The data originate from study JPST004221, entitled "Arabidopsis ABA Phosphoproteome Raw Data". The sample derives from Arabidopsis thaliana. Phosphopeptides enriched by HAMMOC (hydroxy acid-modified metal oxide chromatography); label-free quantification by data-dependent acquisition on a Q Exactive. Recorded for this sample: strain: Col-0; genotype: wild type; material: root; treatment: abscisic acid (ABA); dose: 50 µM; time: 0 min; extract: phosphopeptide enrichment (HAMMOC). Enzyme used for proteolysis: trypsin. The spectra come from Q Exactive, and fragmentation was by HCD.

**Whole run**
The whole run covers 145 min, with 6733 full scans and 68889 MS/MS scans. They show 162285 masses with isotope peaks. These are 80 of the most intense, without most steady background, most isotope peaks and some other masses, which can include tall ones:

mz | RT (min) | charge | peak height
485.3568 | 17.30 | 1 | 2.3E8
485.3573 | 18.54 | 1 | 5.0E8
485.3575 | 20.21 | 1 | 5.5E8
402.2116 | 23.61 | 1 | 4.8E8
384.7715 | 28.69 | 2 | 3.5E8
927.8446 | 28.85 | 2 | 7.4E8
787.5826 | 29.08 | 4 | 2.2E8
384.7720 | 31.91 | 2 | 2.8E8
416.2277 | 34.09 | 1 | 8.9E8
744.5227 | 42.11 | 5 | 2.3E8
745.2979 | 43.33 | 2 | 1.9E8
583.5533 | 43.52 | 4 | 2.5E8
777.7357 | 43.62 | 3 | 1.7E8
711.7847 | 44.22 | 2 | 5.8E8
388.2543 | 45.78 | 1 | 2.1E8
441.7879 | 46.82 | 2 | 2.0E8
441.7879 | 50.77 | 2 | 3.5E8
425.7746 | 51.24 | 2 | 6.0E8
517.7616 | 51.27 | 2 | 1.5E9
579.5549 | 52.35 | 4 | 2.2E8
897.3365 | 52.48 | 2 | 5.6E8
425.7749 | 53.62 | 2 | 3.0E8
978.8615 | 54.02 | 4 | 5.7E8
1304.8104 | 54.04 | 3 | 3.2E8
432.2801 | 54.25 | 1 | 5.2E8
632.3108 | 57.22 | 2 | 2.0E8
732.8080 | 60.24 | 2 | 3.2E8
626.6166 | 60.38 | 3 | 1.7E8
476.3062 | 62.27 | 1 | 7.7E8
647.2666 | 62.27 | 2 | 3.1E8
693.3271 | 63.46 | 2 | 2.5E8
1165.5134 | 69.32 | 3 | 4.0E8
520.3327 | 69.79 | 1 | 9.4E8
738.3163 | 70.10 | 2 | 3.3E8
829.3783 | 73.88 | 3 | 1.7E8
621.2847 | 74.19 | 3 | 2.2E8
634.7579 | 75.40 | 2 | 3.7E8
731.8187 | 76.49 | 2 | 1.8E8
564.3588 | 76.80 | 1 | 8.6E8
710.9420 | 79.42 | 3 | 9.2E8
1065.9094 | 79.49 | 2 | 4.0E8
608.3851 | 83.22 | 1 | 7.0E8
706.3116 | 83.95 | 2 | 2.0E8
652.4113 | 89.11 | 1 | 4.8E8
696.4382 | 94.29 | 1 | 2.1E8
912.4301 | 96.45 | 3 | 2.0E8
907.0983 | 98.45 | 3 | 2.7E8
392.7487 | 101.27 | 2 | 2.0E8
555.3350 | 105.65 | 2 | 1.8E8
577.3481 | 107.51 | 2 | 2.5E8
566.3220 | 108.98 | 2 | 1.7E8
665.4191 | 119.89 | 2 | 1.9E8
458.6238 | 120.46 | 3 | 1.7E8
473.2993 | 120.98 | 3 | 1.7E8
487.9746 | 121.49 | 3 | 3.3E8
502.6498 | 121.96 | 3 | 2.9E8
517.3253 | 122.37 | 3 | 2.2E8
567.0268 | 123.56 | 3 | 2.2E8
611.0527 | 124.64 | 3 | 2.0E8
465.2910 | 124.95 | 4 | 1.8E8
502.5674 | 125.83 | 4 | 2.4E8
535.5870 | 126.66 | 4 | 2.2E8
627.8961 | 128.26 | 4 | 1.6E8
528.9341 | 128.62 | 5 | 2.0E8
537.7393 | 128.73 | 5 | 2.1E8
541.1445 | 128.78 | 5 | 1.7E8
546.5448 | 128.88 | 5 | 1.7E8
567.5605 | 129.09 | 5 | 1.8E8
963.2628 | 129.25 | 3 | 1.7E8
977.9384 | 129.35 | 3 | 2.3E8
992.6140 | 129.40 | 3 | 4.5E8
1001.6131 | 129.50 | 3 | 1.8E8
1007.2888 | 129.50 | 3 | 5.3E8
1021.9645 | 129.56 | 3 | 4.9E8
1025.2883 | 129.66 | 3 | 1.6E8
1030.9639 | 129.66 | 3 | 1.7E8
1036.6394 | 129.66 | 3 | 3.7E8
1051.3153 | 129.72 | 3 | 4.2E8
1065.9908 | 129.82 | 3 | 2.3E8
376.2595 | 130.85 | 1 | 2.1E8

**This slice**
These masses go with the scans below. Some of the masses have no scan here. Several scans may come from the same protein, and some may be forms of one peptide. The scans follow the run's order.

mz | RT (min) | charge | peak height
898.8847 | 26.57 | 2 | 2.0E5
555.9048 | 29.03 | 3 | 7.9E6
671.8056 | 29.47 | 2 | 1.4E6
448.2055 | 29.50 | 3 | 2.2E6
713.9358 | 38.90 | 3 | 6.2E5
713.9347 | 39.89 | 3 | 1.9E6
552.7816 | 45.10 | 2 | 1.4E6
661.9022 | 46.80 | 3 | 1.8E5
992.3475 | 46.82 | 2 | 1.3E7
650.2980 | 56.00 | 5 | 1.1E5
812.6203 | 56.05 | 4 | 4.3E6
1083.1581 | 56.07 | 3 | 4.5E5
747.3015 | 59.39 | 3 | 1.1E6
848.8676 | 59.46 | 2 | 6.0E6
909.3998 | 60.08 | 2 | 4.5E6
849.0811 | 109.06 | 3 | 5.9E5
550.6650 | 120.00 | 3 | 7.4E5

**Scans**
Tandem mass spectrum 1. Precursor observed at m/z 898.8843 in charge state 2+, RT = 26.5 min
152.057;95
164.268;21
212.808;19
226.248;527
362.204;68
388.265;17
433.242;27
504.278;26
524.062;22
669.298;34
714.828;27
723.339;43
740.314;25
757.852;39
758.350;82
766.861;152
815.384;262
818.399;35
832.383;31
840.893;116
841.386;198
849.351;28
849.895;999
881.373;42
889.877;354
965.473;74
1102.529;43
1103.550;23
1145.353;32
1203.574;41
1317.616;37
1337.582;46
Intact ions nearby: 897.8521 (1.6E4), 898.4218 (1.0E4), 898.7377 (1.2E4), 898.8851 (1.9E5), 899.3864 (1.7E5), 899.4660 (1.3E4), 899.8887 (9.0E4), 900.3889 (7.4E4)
Peaks accounted for: 362.204 [y3 +SQK], 433.242 [y4 +A], 504.278 [y5 +A], 818.399 [y8 +EAN], 965.473 [y9 +F], 1102.529 [y10 +H], 1203.574 [y11 +T], 1317.616 [y12 +N], 723.339 [y13(2+) +Q], 766.861 [y14(2+) +S], 815.384 [y15(2+) +P], 714.828 [y13-17(2+)], 757.852 [y14-18(2+)], 758.350 [y14-17(2+)], 1337.582 [b13-98], 669.298 [b13-98(2+)], 849.895 [parent-98(2+)], 889.877 [parent-18(2+)]
Best candidate: S(+79.97)PSQNTHFEANAASQK [firm]

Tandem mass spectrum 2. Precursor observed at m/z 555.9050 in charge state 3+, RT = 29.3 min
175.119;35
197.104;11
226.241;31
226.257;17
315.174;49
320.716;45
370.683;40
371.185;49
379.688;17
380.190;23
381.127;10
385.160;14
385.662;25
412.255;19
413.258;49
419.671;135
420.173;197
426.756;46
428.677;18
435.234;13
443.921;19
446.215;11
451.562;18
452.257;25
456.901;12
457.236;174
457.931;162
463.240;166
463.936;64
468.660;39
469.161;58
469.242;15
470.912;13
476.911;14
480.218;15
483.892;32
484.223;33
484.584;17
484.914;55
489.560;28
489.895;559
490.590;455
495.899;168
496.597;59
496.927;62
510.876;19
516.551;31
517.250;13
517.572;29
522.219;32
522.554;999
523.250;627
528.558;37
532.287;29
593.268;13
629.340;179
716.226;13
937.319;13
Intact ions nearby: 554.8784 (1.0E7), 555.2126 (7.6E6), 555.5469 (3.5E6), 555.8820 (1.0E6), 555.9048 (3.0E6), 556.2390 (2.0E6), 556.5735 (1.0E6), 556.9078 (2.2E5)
Peaks accounted for: 175.119 [y1 +R], 320.716 [y5(2+)], 426.756 [y7(2+) +PD], 716.226 [b5-98], 523.250 [parent-98(3+)]
Best candidate: S(+79.97)RS(+79.97)RS(+79.97)PDLVRPR [tentative]

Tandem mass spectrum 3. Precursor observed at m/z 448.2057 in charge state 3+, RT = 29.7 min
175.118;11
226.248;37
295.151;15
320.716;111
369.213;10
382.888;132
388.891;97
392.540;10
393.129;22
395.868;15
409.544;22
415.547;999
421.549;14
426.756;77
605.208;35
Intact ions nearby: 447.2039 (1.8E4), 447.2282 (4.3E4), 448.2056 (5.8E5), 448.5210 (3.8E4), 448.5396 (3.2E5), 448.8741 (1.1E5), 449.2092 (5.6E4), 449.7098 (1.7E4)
Peaks accounted for: 175.118 [y1 +R], 320.716 [y5(2+)], 426.756 [y7(2+) +PD], 392.540 [y9(3+) +RS(+79.97)], 393.129 [b3-98], 605.208 [b5-98], 415.547 [parent-98(3+)]
Best candidate: S(+79.97)RS(+79.97)PDLVRPR [good]

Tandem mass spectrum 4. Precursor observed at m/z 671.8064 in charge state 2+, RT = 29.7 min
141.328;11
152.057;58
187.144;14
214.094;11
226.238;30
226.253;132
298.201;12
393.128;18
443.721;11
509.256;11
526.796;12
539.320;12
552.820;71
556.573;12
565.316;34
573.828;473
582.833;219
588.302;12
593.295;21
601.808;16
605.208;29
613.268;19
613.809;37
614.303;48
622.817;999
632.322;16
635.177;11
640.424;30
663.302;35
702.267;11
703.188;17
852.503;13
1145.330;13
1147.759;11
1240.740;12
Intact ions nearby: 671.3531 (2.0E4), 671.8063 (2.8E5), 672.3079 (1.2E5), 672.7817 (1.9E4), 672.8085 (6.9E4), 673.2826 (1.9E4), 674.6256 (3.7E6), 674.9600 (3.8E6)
Peaks accounted for: 640.424 [y5], 852.503 [y7 +PD], 588.302 [y9(2+) +RS(+79.97)], 703.188 [b5], 539.320 [y9-98(2+)], 393.128 [b3-98], 605.208 [b5-98], 622.817 [parent-98(2+)], 663.302 [parent-17(2+)]
Best candidate: S(+79.97)RS(+79.97)PDLVRPR [good]

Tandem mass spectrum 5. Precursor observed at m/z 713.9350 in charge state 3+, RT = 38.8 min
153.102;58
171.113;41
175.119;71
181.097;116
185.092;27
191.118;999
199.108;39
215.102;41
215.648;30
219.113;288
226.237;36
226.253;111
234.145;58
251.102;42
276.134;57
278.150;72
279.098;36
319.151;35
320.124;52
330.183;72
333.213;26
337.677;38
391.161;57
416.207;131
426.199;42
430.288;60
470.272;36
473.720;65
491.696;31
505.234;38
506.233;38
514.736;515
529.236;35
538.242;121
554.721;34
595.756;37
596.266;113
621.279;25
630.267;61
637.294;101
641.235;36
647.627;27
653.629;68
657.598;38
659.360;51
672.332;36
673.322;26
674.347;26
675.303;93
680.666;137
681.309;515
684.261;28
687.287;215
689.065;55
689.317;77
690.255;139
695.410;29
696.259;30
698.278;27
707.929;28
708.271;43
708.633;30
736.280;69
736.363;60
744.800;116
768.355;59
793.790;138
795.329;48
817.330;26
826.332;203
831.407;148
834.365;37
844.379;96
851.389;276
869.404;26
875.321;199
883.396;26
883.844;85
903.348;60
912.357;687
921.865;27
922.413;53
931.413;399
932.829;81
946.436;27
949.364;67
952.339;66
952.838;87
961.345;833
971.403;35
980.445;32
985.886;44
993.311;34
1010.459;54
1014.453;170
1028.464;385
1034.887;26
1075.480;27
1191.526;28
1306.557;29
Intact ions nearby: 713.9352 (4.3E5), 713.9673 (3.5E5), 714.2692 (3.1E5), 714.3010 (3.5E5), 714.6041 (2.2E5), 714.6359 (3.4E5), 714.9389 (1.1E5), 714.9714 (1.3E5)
Peaks accounted for: 175.119 [y1 +R], 430.288 [y3 +VR], 215.648 [y3(2+)], 659.360 [y5 +ND], 330.183 [y5(2+)], 831.407 [y7 +GD], 416.207 [y7(2+)], 946.436 [y8 +D], 473.720 [y8(2+)], 1075.480 [y9 +E], 538.242 [y9(2+)], 595.756 [y10(2+) +D], 736.280 [y12(2+) +NS(+79.97)], 793.790 [y13(2+) +D], 875.321 [y14(2+) +Y], 932.829 [y15(2+) +D], 961.345 [y16(2+) +G], 641.235 [y16(3+)], 1034.887 [y17(2+) +F], 690.255 [y17(3+)], 219.113 [b2 +AF], 276.134 [b3 +G], 391.161 [b4 +D], 529.236 [y9-18(2+)], 630.267 [y11-98(2+)], 687.287 [y12-98(2+)], 744.800 [y13-98(2+)], 826.332 [y14-98(2+)], 883.844 [y15-98(2+)], 912.357 [y16-98(2+)], 952.339 [y16-18(2+)], 952.838 [y16-17(2+)], 985.886 [y17-98(2+)], 191.118 [a2], 707.929 [parent-18(3+)], 215.102 [internal DV], 251.102 [internal DY-28], 279.098 [internal DY], 320.124 [internal FGD]
Best candidate: AFGDYDNS(+79.97)DEDGDNDVRR [firm]

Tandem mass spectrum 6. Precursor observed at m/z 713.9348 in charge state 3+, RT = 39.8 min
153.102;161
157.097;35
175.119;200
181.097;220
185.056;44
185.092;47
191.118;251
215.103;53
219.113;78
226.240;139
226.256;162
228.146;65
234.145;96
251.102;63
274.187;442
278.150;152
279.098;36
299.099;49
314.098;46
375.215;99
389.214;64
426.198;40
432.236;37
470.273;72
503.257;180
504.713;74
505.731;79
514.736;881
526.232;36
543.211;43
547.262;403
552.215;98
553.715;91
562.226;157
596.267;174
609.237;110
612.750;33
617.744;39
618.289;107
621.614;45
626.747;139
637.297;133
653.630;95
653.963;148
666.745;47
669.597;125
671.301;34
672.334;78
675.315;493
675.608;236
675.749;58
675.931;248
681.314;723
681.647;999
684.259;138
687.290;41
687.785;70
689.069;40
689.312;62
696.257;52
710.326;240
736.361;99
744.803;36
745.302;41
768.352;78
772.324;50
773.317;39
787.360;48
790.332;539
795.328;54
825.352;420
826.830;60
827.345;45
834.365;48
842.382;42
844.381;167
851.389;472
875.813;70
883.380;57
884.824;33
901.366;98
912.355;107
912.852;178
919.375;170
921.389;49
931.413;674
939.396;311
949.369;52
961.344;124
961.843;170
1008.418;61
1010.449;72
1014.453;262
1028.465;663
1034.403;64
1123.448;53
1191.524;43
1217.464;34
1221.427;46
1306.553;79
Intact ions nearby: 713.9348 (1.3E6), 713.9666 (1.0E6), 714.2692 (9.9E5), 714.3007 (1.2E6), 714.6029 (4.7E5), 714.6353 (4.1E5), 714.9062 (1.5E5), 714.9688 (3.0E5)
Peaks accounted for: 175.119 [y1 +R], 274.187 [y2 +V], 389.214 [y3 +D], 503.257 [y4 +N], 618.289 [y5 +D], 790.332 [y7 +DG], 919.375 [y8 +E], 1034.403 [y9 +D], 228.146 [b2 +RA], 375.215 [b3 +F], 432.236 [b4 +G], 547.262 [b5 +D], 710.326 [b6 +Y], 825.352 [b7 +D], 939.396 [b8 +N], 1221.427 [b10 +S(+79.97)D], 772.324 [y7-18], 901.366 [y8-18], 552.215 [y10-98(2+)], 1217.464 [y11-98], 609.237 [y11-98(2+)], 666.745 [y12-98(2+)], 921.389 [b8-18], 1008.418 [b9-98], 504.713 [b9-98(2+)], 1123.448 [b10-98], 562.226 [b10-98(2+)], 626.747 [b11-98(2+)], 684.259 [b12-98(2+)], 884.824 [b16-98(2+)]
Best candidate: RAFGDYDNS(+79.97)DEDGDNDVR [firm]

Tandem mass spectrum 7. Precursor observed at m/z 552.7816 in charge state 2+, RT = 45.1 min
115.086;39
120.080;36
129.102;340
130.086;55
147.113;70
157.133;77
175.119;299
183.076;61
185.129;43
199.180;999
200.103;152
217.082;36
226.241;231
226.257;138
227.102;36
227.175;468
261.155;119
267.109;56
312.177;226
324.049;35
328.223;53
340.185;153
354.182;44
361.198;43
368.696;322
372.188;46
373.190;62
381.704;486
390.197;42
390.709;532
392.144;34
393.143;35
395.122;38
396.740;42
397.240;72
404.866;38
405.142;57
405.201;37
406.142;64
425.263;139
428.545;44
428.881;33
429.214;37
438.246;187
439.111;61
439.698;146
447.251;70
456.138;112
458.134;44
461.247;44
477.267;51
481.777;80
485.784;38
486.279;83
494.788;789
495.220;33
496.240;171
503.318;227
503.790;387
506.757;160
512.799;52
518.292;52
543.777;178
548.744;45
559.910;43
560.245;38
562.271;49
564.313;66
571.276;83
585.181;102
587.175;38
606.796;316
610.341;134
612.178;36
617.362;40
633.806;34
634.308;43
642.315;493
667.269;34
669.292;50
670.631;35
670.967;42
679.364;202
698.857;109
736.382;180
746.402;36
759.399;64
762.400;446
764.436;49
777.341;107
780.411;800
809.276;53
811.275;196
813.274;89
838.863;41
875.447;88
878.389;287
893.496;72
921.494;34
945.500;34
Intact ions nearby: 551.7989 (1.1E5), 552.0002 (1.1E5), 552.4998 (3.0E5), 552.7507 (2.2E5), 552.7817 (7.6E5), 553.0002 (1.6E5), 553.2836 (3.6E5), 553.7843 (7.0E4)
Peaks accounted for: 175.119 [y1 +R], 312.177 [y2 +H], 425.263 [y3 +L], 610.341 [y5 +NA], 777.341 [y6 +S(+79.97)], 878.389 [y7 +T], 439.698 [y7(2+)], 496.240 [y8(2+) +L], 227.175 [b2 +LL], 328.223 [b3 +T], 495.220 [b4 +S(+79.97)], 679.364 [y6-98], 340.185 [y6-98(2+)], 780.411 [y7-98], 390.709 [y7-98(2+)], 893.496 [y8-98], 447.251 [y8-98(2+)], 397.240 [b4-98], 199.180 [a2], 503.790 [parent-98(2+)], 543.777 [parent-18(2+)], 157.133 [internal AL-28], 185.129 [internal AL]
Best candidate: LLTS(+79.97)NALHR [firm]

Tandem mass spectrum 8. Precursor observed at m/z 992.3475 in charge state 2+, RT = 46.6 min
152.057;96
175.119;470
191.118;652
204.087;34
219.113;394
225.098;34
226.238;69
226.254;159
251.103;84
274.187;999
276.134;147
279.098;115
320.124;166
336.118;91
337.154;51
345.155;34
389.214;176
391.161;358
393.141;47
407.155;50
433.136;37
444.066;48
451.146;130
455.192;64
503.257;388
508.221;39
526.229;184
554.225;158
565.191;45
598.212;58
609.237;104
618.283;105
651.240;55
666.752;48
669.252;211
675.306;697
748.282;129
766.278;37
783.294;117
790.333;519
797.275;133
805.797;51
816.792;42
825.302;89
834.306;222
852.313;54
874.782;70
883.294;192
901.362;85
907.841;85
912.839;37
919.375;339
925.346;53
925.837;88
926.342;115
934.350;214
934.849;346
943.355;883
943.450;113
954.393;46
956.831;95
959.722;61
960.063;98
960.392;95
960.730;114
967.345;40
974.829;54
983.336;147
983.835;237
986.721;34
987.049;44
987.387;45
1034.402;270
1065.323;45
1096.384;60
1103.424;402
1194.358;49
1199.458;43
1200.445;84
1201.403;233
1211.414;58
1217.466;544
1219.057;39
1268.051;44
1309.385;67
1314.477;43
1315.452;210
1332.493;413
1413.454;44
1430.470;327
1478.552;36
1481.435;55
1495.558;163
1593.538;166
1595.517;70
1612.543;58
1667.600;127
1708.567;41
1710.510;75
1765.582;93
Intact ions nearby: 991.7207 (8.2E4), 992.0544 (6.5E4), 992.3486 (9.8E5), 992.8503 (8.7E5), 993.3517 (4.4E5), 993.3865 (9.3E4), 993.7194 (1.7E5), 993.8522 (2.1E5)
Against scan 6, this peptide measures about 156.10 Da lighter. Recurring here: that scan's y1, y2, y3, y4, y5, y7, y8 and y9. Shifted by that mass: scan 6's b3 to 219.113 (b2 here), b4 to 276.134 (b3 here), b5 to 391.161 (b4 here), b6 to 554.225 (b5 here), b7 to 669.252 (b6 here).
Peaks accounted for: 175.119 [y1 +R], 274.187 [y2 +V], 389.214 [y3 +D], 503.257 [y4 +N], 618.283 [y5 +D], 675.306 [y6 +G], 790.333 [y7 +D], 919.375 [y8 +E], 1034.402 [y9 +D], 1201.403 [y10 +S(+79.97)], 1315.452 [y11 +N], 1430.470 [y12 +D], 1593.538 [y13 +Y], 797.275 [y13(2+)], 1708.567 [y14 +D], 1765.582 [y15 +G], 883.294 [y15(2+)], 956.831 [y16(2+) +F], 219.113 [b2 +AF], 276.134 [b3 +G], 391.161 [b4 +D], 554.225 [b5 +Y], 669.252 [b6 +D], 783.294 [b7 +N], 1065.323 [b9 +S(+79.97)D], 1194.358 [b10 +E], 1309.385 [b11 +D], 1481.435 [b13 +GD], 1710.510 [b15 +ND], 901.362 [y8-18], 1103.424 [y10-98], 1217.466 [y11-98], 609.237 [y11-98(2+)], 1332.493 [y12-98], 1413.454 [y12-17], 666.752 [y12-98(2+)], 1495.558 [y13-98], 748.282 [y13-98(2+)], 805.797 [y14-98(2+)], 1667.600 [y15-98], 834.306 [y15-98(2+)], 874.782 [y15-17(2+)], 907.841 [y16-98(2+)], 651.240 [b6-18], 852.313 [b8-98], 967.345 [b9-98], 1096.384 [b10-98], 1211.414 [b11-98], 1612.543 [b15-98], 191.118 [a2], 526.229 [a5], 943.355 [parent-98(2+)], 983.336 [parent-18(2+)], 983.835 [parent-17(2+)], 251.103 [internal DY-28], 279.098 [internal DY], 320.124 [internal FGD], 336.118 [internal GDY], 393.141 [internal YDN], 451.146 [internal GDYD]
Best candidate: AFGDYDNS(+79.97)DEDGDNDVR [firm]

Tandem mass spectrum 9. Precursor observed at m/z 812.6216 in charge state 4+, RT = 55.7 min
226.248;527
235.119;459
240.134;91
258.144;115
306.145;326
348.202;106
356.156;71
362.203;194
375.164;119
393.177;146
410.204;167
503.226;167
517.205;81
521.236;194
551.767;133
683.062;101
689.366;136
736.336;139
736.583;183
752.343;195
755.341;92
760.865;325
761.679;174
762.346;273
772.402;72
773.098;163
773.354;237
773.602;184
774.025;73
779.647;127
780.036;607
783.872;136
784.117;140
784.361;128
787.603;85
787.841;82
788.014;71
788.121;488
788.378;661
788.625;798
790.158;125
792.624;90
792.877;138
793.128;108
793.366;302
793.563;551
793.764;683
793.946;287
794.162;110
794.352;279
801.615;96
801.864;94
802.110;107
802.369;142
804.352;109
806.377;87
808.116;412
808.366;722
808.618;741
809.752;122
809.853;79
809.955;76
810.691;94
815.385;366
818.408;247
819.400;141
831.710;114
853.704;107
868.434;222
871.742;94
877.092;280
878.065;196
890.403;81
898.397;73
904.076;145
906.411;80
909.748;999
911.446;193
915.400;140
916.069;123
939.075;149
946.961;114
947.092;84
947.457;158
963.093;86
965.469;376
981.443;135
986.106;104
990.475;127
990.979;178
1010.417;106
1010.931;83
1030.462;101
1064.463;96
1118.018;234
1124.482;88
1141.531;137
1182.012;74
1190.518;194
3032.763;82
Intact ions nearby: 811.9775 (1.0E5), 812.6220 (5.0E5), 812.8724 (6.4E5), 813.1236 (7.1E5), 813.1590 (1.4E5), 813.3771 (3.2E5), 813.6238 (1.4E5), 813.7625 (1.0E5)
Relative to scan 1, the neutral mass is about 1450.70 Da heavier. The peaks in common include scan 1's y3, y8 and y15(2+).
Peaks accounted for: 362.203 [y3 +SQK], 818.408 [y8], 551.767 [y10(2+) +HF], 815.385 [y15(2+)], 1190.518 [y21(2+)], 831.710 [y22(3+) +L], 909.748 [y24(3+) +PH], 981.443 [y26(3+) +SQ], 736.336 [y26(4+)], 1030.462 [y27(3+) +F], 773.098 [y27(4+)], 306.145 [b3 +TGF], 393.177 [b4 +S], 521.236 [b5 +Q], 755.341 [b7 +PH], 868.434 [b8 +L], 809.853 [b14(2+)], 810.691 [b21(3+)], 853.704 [b22(3+) +E], 915.400 [b24(3+) +AN], 939.075 [b25(3+) +A], 258.144 [y2-17], 806.377 [y15-18(2+)], 1141.531 [y21-98(2+)], 1182.012 [y21-17(2+)], 375.164 [b4-18], 503.226 [b5-18], 760.865 [b14-98(2+)], 1064.463 [b19-18(2+)], 788.121 [parent-98(4+)], 808.116 [parent-18(4+)], 808.366 [parent-17(4+)], 348.202 [internal PHL], 736.583 [y26(4+)+i], 773.354 [y27(4+)+i], 773.602 [y27(4+)+2i], 788.378 [parent-98(4+)+i], 788.625 [parent-98(4+)+2i], 808.618 [parent-17(4+)+i]
Best candidate: TGFSQPHLPNSERS(+79.97)PSQNTHFEANAASQK [fair]; alternatively TGFSQPHLPNS(+79.97)ERSPSQNTHFEANAASQK [speculative]
Positional isomers that this scan does not fully resolve.

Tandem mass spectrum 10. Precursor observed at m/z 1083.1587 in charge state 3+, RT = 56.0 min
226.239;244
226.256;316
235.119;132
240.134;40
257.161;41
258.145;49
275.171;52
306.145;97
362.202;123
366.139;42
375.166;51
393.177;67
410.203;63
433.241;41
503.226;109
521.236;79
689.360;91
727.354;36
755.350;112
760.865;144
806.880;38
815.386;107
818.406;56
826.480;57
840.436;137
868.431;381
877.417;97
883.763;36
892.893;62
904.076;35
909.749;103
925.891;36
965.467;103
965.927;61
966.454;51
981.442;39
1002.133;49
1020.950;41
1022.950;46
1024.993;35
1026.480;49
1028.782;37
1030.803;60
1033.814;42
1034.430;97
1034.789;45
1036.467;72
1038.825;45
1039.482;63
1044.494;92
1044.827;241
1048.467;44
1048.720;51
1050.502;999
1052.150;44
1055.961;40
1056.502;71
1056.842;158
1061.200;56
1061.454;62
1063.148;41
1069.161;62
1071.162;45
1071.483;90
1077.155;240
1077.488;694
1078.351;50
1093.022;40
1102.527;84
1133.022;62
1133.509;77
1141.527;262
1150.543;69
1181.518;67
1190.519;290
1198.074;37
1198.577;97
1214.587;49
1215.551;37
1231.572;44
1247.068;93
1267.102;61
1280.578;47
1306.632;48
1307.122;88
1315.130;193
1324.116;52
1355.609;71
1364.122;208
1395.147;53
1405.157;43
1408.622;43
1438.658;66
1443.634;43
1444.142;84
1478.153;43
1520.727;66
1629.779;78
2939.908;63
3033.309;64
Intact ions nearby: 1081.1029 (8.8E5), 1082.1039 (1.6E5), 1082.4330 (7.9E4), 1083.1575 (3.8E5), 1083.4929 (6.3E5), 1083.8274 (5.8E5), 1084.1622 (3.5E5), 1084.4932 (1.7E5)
Relative to scan 1, this peptide measures about 1450.70 Da heavier. Recurring here: that scan's y3, y4, y8, y10 and y15(2+).
Peaks accounted for: 275.171 [y2 +QK], 362.202 [y3 +S], 433.241 [y4 +A], 689.360 [y7 +ANA], 818.406 [y8 +E], 1102.527 [y10 +HF], 1629.779 [y15], 815.386 [y15(2+)], 1190.519 [y21(2+)], 1247.068 [y22(2+) +L], 1364.122 [y24(2+) +PH], 981.442 [y26(3+) +SQ], 306.145 [b3 +TGF], 393.177 [b4 +S], 521.236 [b5 +Q], 755.350 [b7 +PH], 868.431 [b8 +L], 965.927 [b17(2+)], 1022.950 [b18(2+) +N], 1443.634 [b26(2+)], 257.161 [y2-18], 258.145 [y2-17], 806.880 [y15-17(2+)], 1141.527 [y21-98(2+)], 1181.518 [y21-18(2+)], 1198.074 [y22-98(2+)], 1315.130 [y24-98(2+)], 1355.609 [y24-17(2+)], 375.166 [b4-18], 503.226 [b5-18], 1520.727 [b14-98], 760.865 [b14-98(2+)], 892.893 [b16-18(2+)], 1093.022 [b20-98(2+)], 1478.153 [b27-18(2+)], 727.354 [a7], 840.436 [a8], 1050.502 [parent-98(3+)], 1077.155 [parent-18(3+)], 1077.488 [parent-17(3+)], 235.119 [internal PH], 1198.577 [y22-98(2+)+i], 1444.142 [b26(2+)+i]
Best candidate: TGFSQPHLPNSERS(+79.97)PSQNTHFEANAASQK [good]; alternatively TGFSQPHLPNS(+79.97)ERSPSQNTHFEANAASQK [speculative]
Positional isomers that this scan does not fully resolve.

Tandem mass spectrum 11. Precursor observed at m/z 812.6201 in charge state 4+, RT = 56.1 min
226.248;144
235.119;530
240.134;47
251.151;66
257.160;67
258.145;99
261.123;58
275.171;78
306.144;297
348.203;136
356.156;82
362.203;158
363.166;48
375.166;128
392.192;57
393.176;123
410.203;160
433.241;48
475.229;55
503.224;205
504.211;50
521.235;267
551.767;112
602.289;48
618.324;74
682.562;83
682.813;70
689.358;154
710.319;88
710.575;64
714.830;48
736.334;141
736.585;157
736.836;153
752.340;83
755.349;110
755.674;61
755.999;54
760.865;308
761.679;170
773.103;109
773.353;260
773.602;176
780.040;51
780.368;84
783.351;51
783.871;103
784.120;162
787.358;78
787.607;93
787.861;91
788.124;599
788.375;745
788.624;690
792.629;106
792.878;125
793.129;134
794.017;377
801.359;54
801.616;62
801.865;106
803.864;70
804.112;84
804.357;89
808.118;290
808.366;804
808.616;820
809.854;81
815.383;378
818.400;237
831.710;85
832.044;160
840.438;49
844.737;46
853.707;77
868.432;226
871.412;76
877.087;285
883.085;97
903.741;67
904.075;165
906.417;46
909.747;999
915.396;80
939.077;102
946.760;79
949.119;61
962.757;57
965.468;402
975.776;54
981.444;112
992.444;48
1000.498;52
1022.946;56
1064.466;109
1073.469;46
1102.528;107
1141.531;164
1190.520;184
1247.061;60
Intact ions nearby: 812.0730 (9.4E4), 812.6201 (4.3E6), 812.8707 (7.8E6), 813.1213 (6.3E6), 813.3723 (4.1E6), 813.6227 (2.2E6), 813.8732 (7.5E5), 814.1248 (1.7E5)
Same neutral mass as scan 10, at another charge and at about the same time. Recurring here: that scan's y4, y7, y8, y10, y15(2+), y21(2+), y22(2+) and y26(3+).
Peaks accounted for: 275.171 [y2 +QK], 362.203 [y3 +S], 433.241 [y4 +A], 618.324 [y6 +NA], 689.358 [y7 +A], 818.400 [y8 +E], 1102.528 [y10 +HF], 551.767 [y10(2+)], 602.289 [y11(2+) +T], 815.383 [y15(2+)], 1190.520 [y21(2+)], 794.017 [y21(3+)], 1247.061 [y22(2+) +L], 831.710 [y22(3+)], 909.747 [y24(3+) +PH], 981.444 [y26(3+) +SQ], 736.334 [y26(4+)], 773.103 [y27(4+) +F], 787.358 [y28(4+) +G], 306.144 [b3 +TGF], 393.176 [b4 +S], 521.235 [b5 +Q], 755.349 [b7 +PH], 868.432 [b8 +L], 809.854 [b14(2+)], 1022.946 [b18(2+)], 1073.469 [b19(2+) +T], 853.707 [b22(3+) +HFE], 915.396 [b24(3+) +AN], 939.077 [b25(3+) +A], 962.757 [b26(3+) +A], 257.160 [y2-18], 258.145 [y2-17], 714.830 [y13-17(2+)], 1141.531 [y21-98(2+)], 375.166 [b4-18], 503.224 [b5-18], 504.211 [b5-17], 760.865 [b14-98(2+)], 1064.466 [b19-18(2+)], 840.438 [a8], 788.124 [parent-98(4+)], 808.118 [parent-18(4+)], 808.366 [parent-17(4+)], 235.119 [internal PH], 251.151 [internal HL], 348.203 [internal PHL], 363.166 [internal FSQ], 736.585 [y26(4+)+i], 736.836 [y26(4+)+2i], 773.353 [y27(4+)+i], 773.602 [y27(4+)+2i], 787.607 [y28(4+)+i], 787.861 [y28(4+)+2i], 788.375 [parent-98(4+)+i], 788.624 [parent-98(4+)+2i], 808.616 [parent-17(4+)+i], 832.044 [y22(3+)+i]
Best candidate: TGFSQPHLPNSERS(+79.97)PSQNTHFEANAASQK [fair]; alternatively TGFSQPHLPNS(+79.97)ERSPSQNTHFEANAASQK [speculative]
Positional isomers that this scan does not fully resolve.

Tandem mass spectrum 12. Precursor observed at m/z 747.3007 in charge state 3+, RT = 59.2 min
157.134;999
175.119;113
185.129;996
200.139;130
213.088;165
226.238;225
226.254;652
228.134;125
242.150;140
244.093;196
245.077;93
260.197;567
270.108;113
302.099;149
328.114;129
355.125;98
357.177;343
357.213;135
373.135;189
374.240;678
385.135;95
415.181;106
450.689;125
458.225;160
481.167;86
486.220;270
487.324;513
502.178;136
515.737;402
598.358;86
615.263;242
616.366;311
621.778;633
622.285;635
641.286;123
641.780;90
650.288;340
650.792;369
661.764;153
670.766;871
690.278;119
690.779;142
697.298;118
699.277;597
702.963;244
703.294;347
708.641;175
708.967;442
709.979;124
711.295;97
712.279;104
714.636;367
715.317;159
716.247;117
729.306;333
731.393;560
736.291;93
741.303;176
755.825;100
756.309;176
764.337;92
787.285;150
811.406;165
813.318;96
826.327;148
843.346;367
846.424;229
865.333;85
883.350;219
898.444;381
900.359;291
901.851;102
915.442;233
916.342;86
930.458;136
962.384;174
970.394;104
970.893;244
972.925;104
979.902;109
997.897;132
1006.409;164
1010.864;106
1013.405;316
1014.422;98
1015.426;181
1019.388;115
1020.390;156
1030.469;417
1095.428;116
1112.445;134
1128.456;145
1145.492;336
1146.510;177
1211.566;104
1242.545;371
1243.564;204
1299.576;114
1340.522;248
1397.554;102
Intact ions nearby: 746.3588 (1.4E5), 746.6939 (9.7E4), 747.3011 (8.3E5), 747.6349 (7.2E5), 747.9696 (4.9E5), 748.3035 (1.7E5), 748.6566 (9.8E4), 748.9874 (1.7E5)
Peaks accounted for: 260.197 [y2 +IK], 374.240 [y3 +N], 487.324 [y4 +L], 616.366 [y5 +E], 731.393 [y6 +D], 846.424 [y7 +D], 1128.456 [y9 +DS(+79.97)], 1340.522 [y11 +PD], 670.766 [y11(2+)], 1397.554 [y12 +G], 699.277 [y12(2+)], 813.318 [y14(2+) +NN], 185.129 [b2 +IA], 242.150 [b3 +G], 357.177 [b4 +D], 486.220 [b5 +E], 615.263 [b6 +E], 729.306 [b7 +N], 843.346 [b8 +N], 1112.445 [b11 +GPD], 357.213 [y3-17], 598.358 [y5-18], 915.442 [y8-98], 458.225 [y8-98(2+)], 1030.469 [y9-98], 515.737 [y9-98(2+)], 1145.492 [y10-98], 1242.545 [y11-98], 621.778 [y11-98(2+)], 661.764 [y11-18(2+)], 1299.576 [y12-98], 650.288 [y12-98(2+)], 690.278 [y12-18(2+)], 764.337 [y14-98(2+)], 1019.388 [y18-18(2+)], 711.295 [b7-18], 712.279 [b7-17], 826.327 [b8-17], 883.350 [b9-17], 1095.428 [b11-17], 157.134 [a2], 714.636 [parent-98(3+)], 741.303 [parent-18(3+)], 200.139 [internal LN-28], 213.088 [internal PD], 228.134 [internal LN], 244.093 [internal EN], 245.077 [internal DE], 270.108 [internal GPD], 302.099 [internal GDE], 328.114 [internal PDD], 355.125 [internal EEN-18], 373.135 [internal EEN], 385.135 [internal GPDD], 622.285 [y11-98(2+)+i], 650.792 [y12-98(2+)+i], 690.779 [y12-18(2+)+i]
Best candidate: IAGDEENNGPDDS(+79.97)DDELNIK [firm]

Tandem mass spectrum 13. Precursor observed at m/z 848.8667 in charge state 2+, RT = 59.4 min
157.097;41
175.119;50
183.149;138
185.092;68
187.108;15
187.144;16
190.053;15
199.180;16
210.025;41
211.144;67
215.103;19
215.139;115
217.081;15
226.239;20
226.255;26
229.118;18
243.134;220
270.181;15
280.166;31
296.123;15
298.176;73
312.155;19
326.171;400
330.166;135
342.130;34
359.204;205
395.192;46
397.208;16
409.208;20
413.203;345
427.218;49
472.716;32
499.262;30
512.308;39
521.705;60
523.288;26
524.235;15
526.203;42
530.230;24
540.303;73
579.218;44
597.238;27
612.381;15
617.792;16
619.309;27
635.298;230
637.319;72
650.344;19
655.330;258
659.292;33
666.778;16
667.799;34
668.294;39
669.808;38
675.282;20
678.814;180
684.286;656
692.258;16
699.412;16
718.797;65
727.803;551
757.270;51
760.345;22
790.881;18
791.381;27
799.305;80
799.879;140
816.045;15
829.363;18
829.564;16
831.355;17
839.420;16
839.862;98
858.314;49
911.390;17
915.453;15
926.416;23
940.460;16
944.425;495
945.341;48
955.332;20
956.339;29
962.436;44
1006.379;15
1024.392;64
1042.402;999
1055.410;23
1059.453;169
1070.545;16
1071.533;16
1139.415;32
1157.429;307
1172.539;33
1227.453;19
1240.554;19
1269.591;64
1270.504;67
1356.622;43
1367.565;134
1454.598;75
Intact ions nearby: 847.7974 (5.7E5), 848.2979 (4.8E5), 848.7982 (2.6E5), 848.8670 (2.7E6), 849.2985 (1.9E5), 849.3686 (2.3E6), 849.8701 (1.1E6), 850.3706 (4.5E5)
Peaks accounted for: 175.119 [y1 +R], 359.204 [y3 +PS], 526.203 [y4 +S(+79.97)], 597.238 [y5 +A], 757.270 [y6 +C(+57.02)], 858.314 [y7 +T], 945.341 [y8 +S], 1042.402 [y9 +P], 521.705 [y9(2+)], 1157.429 [y10 +D], 579.218 [y10(2+)], 1270.504 [y11 +I], 1367.565 [y12 +P], 684.286 [y12(2+)], 1454.598 [y13 +S], 727.803 [y13(2+)], 243.134 [b2 +LE], 330.166 [b3 +S], 427.218 [b4 +P], 540.303 [b5 +I], 655.330 [b6 +D], 839.420 [b8 +PS], 940.460 [b9 +T], 499.262 [y5-98], 659.292 [y6-98], 760.345 [y7-98], 944.425 [y9-98], 1024.392 [y9-18], 472.716 [y9-98(2+)], 1059.453 [y10-98], 1139.415 [y10-18], 530.230 [y10-98(2+)], 1172.539 [y11-98], 1269.591 [y12-98], 635.298 [y12-98(2+)], 675.282 [y12-18(2+)], 1356.622 [y13-98], 678.814 [y13-98(2+)], 718.797 [y13-18(2+)], 312.155 [b3-18], 409.208 [b4-18], 637.319 [b6-18], 1240.554 [b12-98], 215.139 [a2], 512.308 [a5], 799.879 [parent-98(2+)], 839.862 [parent-18(2+)], 157.097 [internal SP-28], 183.149 [internal PI-28], 185.092 [internal SP], 211.144 [internal PI], 217.081 [internal ES], 229.118 [internal ID], 280.166 [internal SPI-18], 298.176 [internal SPI], 326.171 [internal PID], 413.203 [internal SPID]
Best candidate: LESPIDPSTC(+57.02)AS(+79.97)PSR [firm]

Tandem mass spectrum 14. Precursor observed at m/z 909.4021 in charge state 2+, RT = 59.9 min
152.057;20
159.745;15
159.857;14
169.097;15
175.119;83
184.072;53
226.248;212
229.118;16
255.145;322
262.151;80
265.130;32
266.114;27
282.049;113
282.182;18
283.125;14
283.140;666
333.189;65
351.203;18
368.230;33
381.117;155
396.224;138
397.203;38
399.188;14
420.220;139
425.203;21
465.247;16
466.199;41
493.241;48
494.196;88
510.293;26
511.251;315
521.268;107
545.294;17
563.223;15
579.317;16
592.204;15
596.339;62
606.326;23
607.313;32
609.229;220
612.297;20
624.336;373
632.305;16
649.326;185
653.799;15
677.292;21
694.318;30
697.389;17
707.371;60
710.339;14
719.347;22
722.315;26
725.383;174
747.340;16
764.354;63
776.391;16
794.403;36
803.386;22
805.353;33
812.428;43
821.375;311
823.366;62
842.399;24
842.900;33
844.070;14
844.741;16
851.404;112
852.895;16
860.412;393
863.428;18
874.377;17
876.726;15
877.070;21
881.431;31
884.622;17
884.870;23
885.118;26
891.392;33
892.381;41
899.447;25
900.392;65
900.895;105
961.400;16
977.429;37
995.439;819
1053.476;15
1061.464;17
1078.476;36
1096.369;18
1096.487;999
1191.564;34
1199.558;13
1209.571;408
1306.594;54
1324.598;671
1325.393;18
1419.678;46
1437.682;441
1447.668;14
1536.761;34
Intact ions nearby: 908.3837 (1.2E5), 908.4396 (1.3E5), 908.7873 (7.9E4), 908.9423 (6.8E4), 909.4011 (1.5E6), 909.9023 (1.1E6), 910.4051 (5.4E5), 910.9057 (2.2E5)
Peaks accounted for: 175.119 [y1 +R], 262.151 [y2 +S], 333.189 [y3 +A], 420.220 [y4 +S], 521.268 [y5 +T], 649.326 [y6 +Q], 764.354 [y7 +D], 821.375 [y8 +G], 995.439 [y10 +SS], 1096.487 [y11 +T], 1209.571 [y12 +L], 1324.598 [y13 +D], 1437.682 [y14 +L], 719.347 [y14(2+)], 1536.761 [y15 +V], 282.049 [b2 +NS(+79.97)], 381.117 [b3 +V], 494.196 [b4 +L], 609.229 [b5 +D], 722.315 [b6 +L], 823.366 [b7 +T], 632.305 [y6-17], 977.429 [y10-18], 1078.476 [y11-18], 1191.564 [y12-18], 1306.594 [y13-18], 653.799 [y13-18(2+)], 1419.678 [y14-18], 710.339 [y14-18(2+)], 803.386 [y16-98(2+)], 184.072 [b2-98], 283.140 [b3-98], 396.224 [b4-98], 511.251 [b5-98], 592.204 [b5-17], 624.336 [b6-98], 725.383 [b7-98], 805.353 [b7-18], 892.381 [b8-18], 899.447 [b9-98], 1199.558 [b12-98], 694.318 [a6], 860.412 [parent-98(2+)], 900.392 [parent-18(2+)], 229.118 [internal LD], 900.895 [parent-18(2+)+i]
Best candidate: NS(+79.97)VLDLTSSGDQTSASR [firm]

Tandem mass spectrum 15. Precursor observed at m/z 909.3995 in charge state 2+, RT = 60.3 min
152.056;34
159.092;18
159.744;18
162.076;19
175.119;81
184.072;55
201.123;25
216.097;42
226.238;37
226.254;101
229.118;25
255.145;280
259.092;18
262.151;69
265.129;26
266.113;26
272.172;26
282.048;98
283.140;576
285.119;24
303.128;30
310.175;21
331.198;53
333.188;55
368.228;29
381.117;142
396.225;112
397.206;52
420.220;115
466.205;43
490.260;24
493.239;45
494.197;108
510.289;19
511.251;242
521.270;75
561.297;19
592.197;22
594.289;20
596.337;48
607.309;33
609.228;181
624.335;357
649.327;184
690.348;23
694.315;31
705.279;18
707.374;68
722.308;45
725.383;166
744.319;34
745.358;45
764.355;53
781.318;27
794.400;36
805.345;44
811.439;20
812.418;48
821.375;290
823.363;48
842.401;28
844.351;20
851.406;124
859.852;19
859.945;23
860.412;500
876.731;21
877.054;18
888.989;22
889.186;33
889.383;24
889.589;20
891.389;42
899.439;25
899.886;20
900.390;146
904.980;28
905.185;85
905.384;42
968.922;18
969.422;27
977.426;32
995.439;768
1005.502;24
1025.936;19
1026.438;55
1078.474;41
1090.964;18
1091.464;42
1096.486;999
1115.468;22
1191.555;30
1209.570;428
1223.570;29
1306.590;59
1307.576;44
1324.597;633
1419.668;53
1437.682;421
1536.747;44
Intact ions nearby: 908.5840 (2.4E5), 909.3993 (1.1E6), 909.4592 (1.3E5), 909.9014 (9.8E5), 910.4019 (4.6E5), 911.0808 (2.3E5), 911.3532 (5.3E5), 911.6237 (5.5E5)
The same precursor as scan 14 and at about the same time. Recurring here: scan 14's y7, y8, y10, y11, y12, y13, y14 and y15.
Peaks accounted for: 175.119 [y1 +R], 262.151 [y2 +S], 333.188 [y3 +A], 420.220 [y4 +S], 521.270 [y5 +T], 649.327 [y6 +Q], 764.355 [y7 +D], 821.375 [y8 +G], 995.439 [y10 +SS], 1096.486 [y11 +T], 1209.570 [y12 +L], 1324.597 [y13 +D], 1437.682 [y14 +L], 1536.747 [y15 +V], 282.048 [b2 +NS(+79.97)], 381.117 [b3 +V], 494.197 [b4 +L], 609.228 [b5 +D], 722.308 [b6 +L], 823.363 [b7 +T], 977.426 [y10-18], 1078.474 [y11-18], 1191.555 [y12-18], 1306.590 [y13-18], 1307.576 [y13-17], 1419.668 [y14-18], 184.072 [b2-98], 283.140 [b3-98], 396.225 [b4-98], 511.251 [b5-98], 592.197 [b5-17], 624.335 [b6-98], 705.279 [b6-17], 725.383 [b7-98], 805.345 [b7-18], 812.418 [b8-98], 899.439 [b9-98], 466.205 [a4], 694.315 [a6], 860.412 [parent-98(2+)], 900.390 [parent-18(2+)], 201.123 [internal LD-28], 229.118 [internal LD]
Best candidate: NS(+79.97)VLDLTSSGDQTSASR [firm]

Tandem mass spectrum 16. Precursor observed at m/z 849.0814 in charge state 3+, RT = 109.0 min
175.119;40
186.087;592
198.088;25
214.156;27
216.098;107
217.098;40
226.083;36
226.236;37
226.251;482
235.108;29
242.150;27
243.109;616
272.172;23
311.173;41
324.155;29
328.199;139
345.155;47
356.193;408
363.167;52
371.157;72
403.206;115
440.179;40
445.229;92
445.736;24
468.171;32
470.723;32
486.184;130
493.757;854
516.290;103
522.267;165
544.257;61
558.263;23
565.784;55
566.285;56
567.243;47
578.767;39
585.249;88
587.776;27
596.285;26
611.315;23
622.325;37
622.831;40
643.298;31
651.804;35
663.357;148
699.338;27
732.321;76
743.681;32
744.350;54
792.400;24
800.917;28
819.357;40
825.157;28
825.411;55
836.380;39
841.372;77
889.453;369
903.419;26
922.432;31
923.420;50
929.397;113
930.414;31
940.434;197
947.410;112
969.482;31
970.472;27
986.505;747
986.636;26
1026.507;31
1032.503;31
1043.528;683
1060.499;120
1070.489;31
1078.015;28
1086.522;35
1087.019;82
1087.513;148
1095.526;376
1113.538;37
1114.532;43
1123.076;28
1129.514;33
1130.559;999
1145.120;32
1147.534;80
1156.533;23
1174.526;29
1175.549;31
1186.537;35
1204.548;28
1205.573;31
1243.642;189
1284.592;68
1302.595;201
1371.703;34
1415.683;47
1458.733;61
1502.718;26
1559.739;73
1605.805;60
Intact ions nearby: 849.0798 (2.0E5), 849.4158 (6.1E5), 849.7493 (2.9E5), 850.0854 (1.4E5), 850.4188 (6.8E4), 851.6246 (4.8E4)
Peaks accounted for: 175.119 [y1 +R], 403.206 [y3 +NN], 516.290 [y4 +L], 663.357 [y5 +F], 792.400 [y6 +E], 889.453 [y7 +P], 445.229 [y7(2+)], 986.505 [y8 +P], 493.757 [y8(2+)], 1043.528 [y9 +G], 522.267 [y9(2+)], 1130.559 [y10 +S], 565.784 [y10(2+)], 1243.642 [y11 +I], 622.325 [y11(2+)], 1371.703 [y12 +Q], 1458.733 [y13 +S], 1605.805 [y14 +F], 1095.526 [y20(2+)], 186.087 [b2 +NA], 243.109 [b3 +G], 356.193 [b4 +L], 611.315 [b7 +PSA], 841.372 [b9 +DD], 940.434 [b10 +V], 1087.513 [b11 +F], 1302.595 [b13 +SQ], 1415.683 [b14 +I], 1502.718 [b15 +S], 1559.739 [b16 +G], 969.482 [y8-17], 1026.507 [y9-17], 1113.538 [y10-17], 1086.522 [y20-18(2+)], 1087.019 [y20-17(2+)], 226.083 [b3-17], 922.432 [b10-18], 923.420 [b10-17], 1070.489 [b11-17], 1156.533 [b12-18], 1284.592 [b13-18], 328.199 [a4], 198.088 [internal SQ-18], 214.156 [internal QI-28], 216.098 [internal SQ], 217.098 [internal FS-18], 235.108 [internal FS], 242.150 [internal QI], 324.155 [internal PPE], 345.155 [internal FSQ-18], 363.167 [internal FSQ], 371.157 [internal PSAD], 486.184 [internal PSADD], 585.249 [internal PSADDV], 566.285 [y10(2+)+i], 622.831 [y11(2+)+i], 1114.532 [y10-17+i]
Best candidate: NAGLPSADDVFSQISGPPEFLNNR [firm]

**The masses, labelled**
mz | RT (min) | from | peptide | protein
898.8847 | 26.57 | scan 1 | S(+79.97)PSQNTHFEANAASQK | RH40
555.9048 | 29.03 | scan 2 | S(+79.97)RS(+79.97)RS(+79.97)PDLVRPR (only a guess) | RH40, if the peptide is right
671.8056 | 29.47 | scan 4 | S(+79.97)RS(+79.97)PDLVRPR | RH40
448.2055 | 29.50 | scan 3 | S(+79.97)RS(+79.97)PDLVRPR | RH40
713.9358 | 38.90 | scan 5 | AFGDYDNS(+79.97)DEDGDNDVRR | MHJ24.14
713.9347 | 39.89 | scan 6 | RAFGDYDNS(+79.97)DEDGDNDVR | MHJ24.14
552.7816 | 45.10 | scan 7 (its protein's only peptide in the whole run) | LLTS(+79.97)NALHR | Protein kinase domain-containing protein (A0A178WEE3) (rests on one peptide)
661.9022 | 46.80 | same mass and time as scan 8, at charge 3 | AFGDYDNS(+79.97)DEDGDNDVR | MHJ24.14
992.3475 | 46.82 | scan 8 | AFGDYDNS(+79.97)DEDGDNDVR | MHJ24.14
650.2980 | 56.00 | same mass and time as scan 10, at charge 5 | TGFSQPHLPNSERS(+79.97)PSQNTHFEANAASQK (site uncertain) | RH40
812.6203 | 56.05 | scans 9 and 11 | TGFSQPHLPNSERS(+79.97)PSQNTHFEANAASQK (site uncertain) | RH40
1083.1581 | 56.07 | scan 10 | TGFSQPHLPNSERS(+79.97)PSQNTHFEANAASQK (site uncertain) | RH40
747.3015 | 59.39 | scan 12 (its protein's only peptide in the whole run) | IAGDEENNGPDDS(+79.97)DDELNIK | CESA4 (rests on one peptide)
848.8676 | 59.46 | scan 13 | LESPIDPSTC(+57.02)AS(+79.97)PSR | At1g03370
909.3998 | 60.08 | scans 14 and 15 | NS(+79.97)VLDLTSSGDQTSASR | At1g03370
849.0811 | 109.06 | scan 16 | NAGLPSADDVFSQISGPPEFLNNR | MHJ24.14
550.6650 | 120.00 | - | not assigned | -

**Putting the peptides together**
- Scans 1, 3, 4, 9, 10 and 11: 3 peptides of DEAD-box ATP-dependent RNA helicase 40 (RH40, Q9SQV1). These scans cover residues 235-263 and 956-965 of its 1088 residues. Scan 2 may belong here too.
- Scans 5, 6, 8 and 16: 4 peptides of AT5g64160/MHJ24_14 (MHJ24.14, Q94C20). These scans cover residues 20-38 and 56-79 of its 227 residues.
- Scans 13, 14 and 15: 2 peptides of C2 and GRAM domain-containing protein At1g03370 (At1g03370, Q9ZVT9). These scans cover residues 128-144 and 150-164 of its 1020 residues.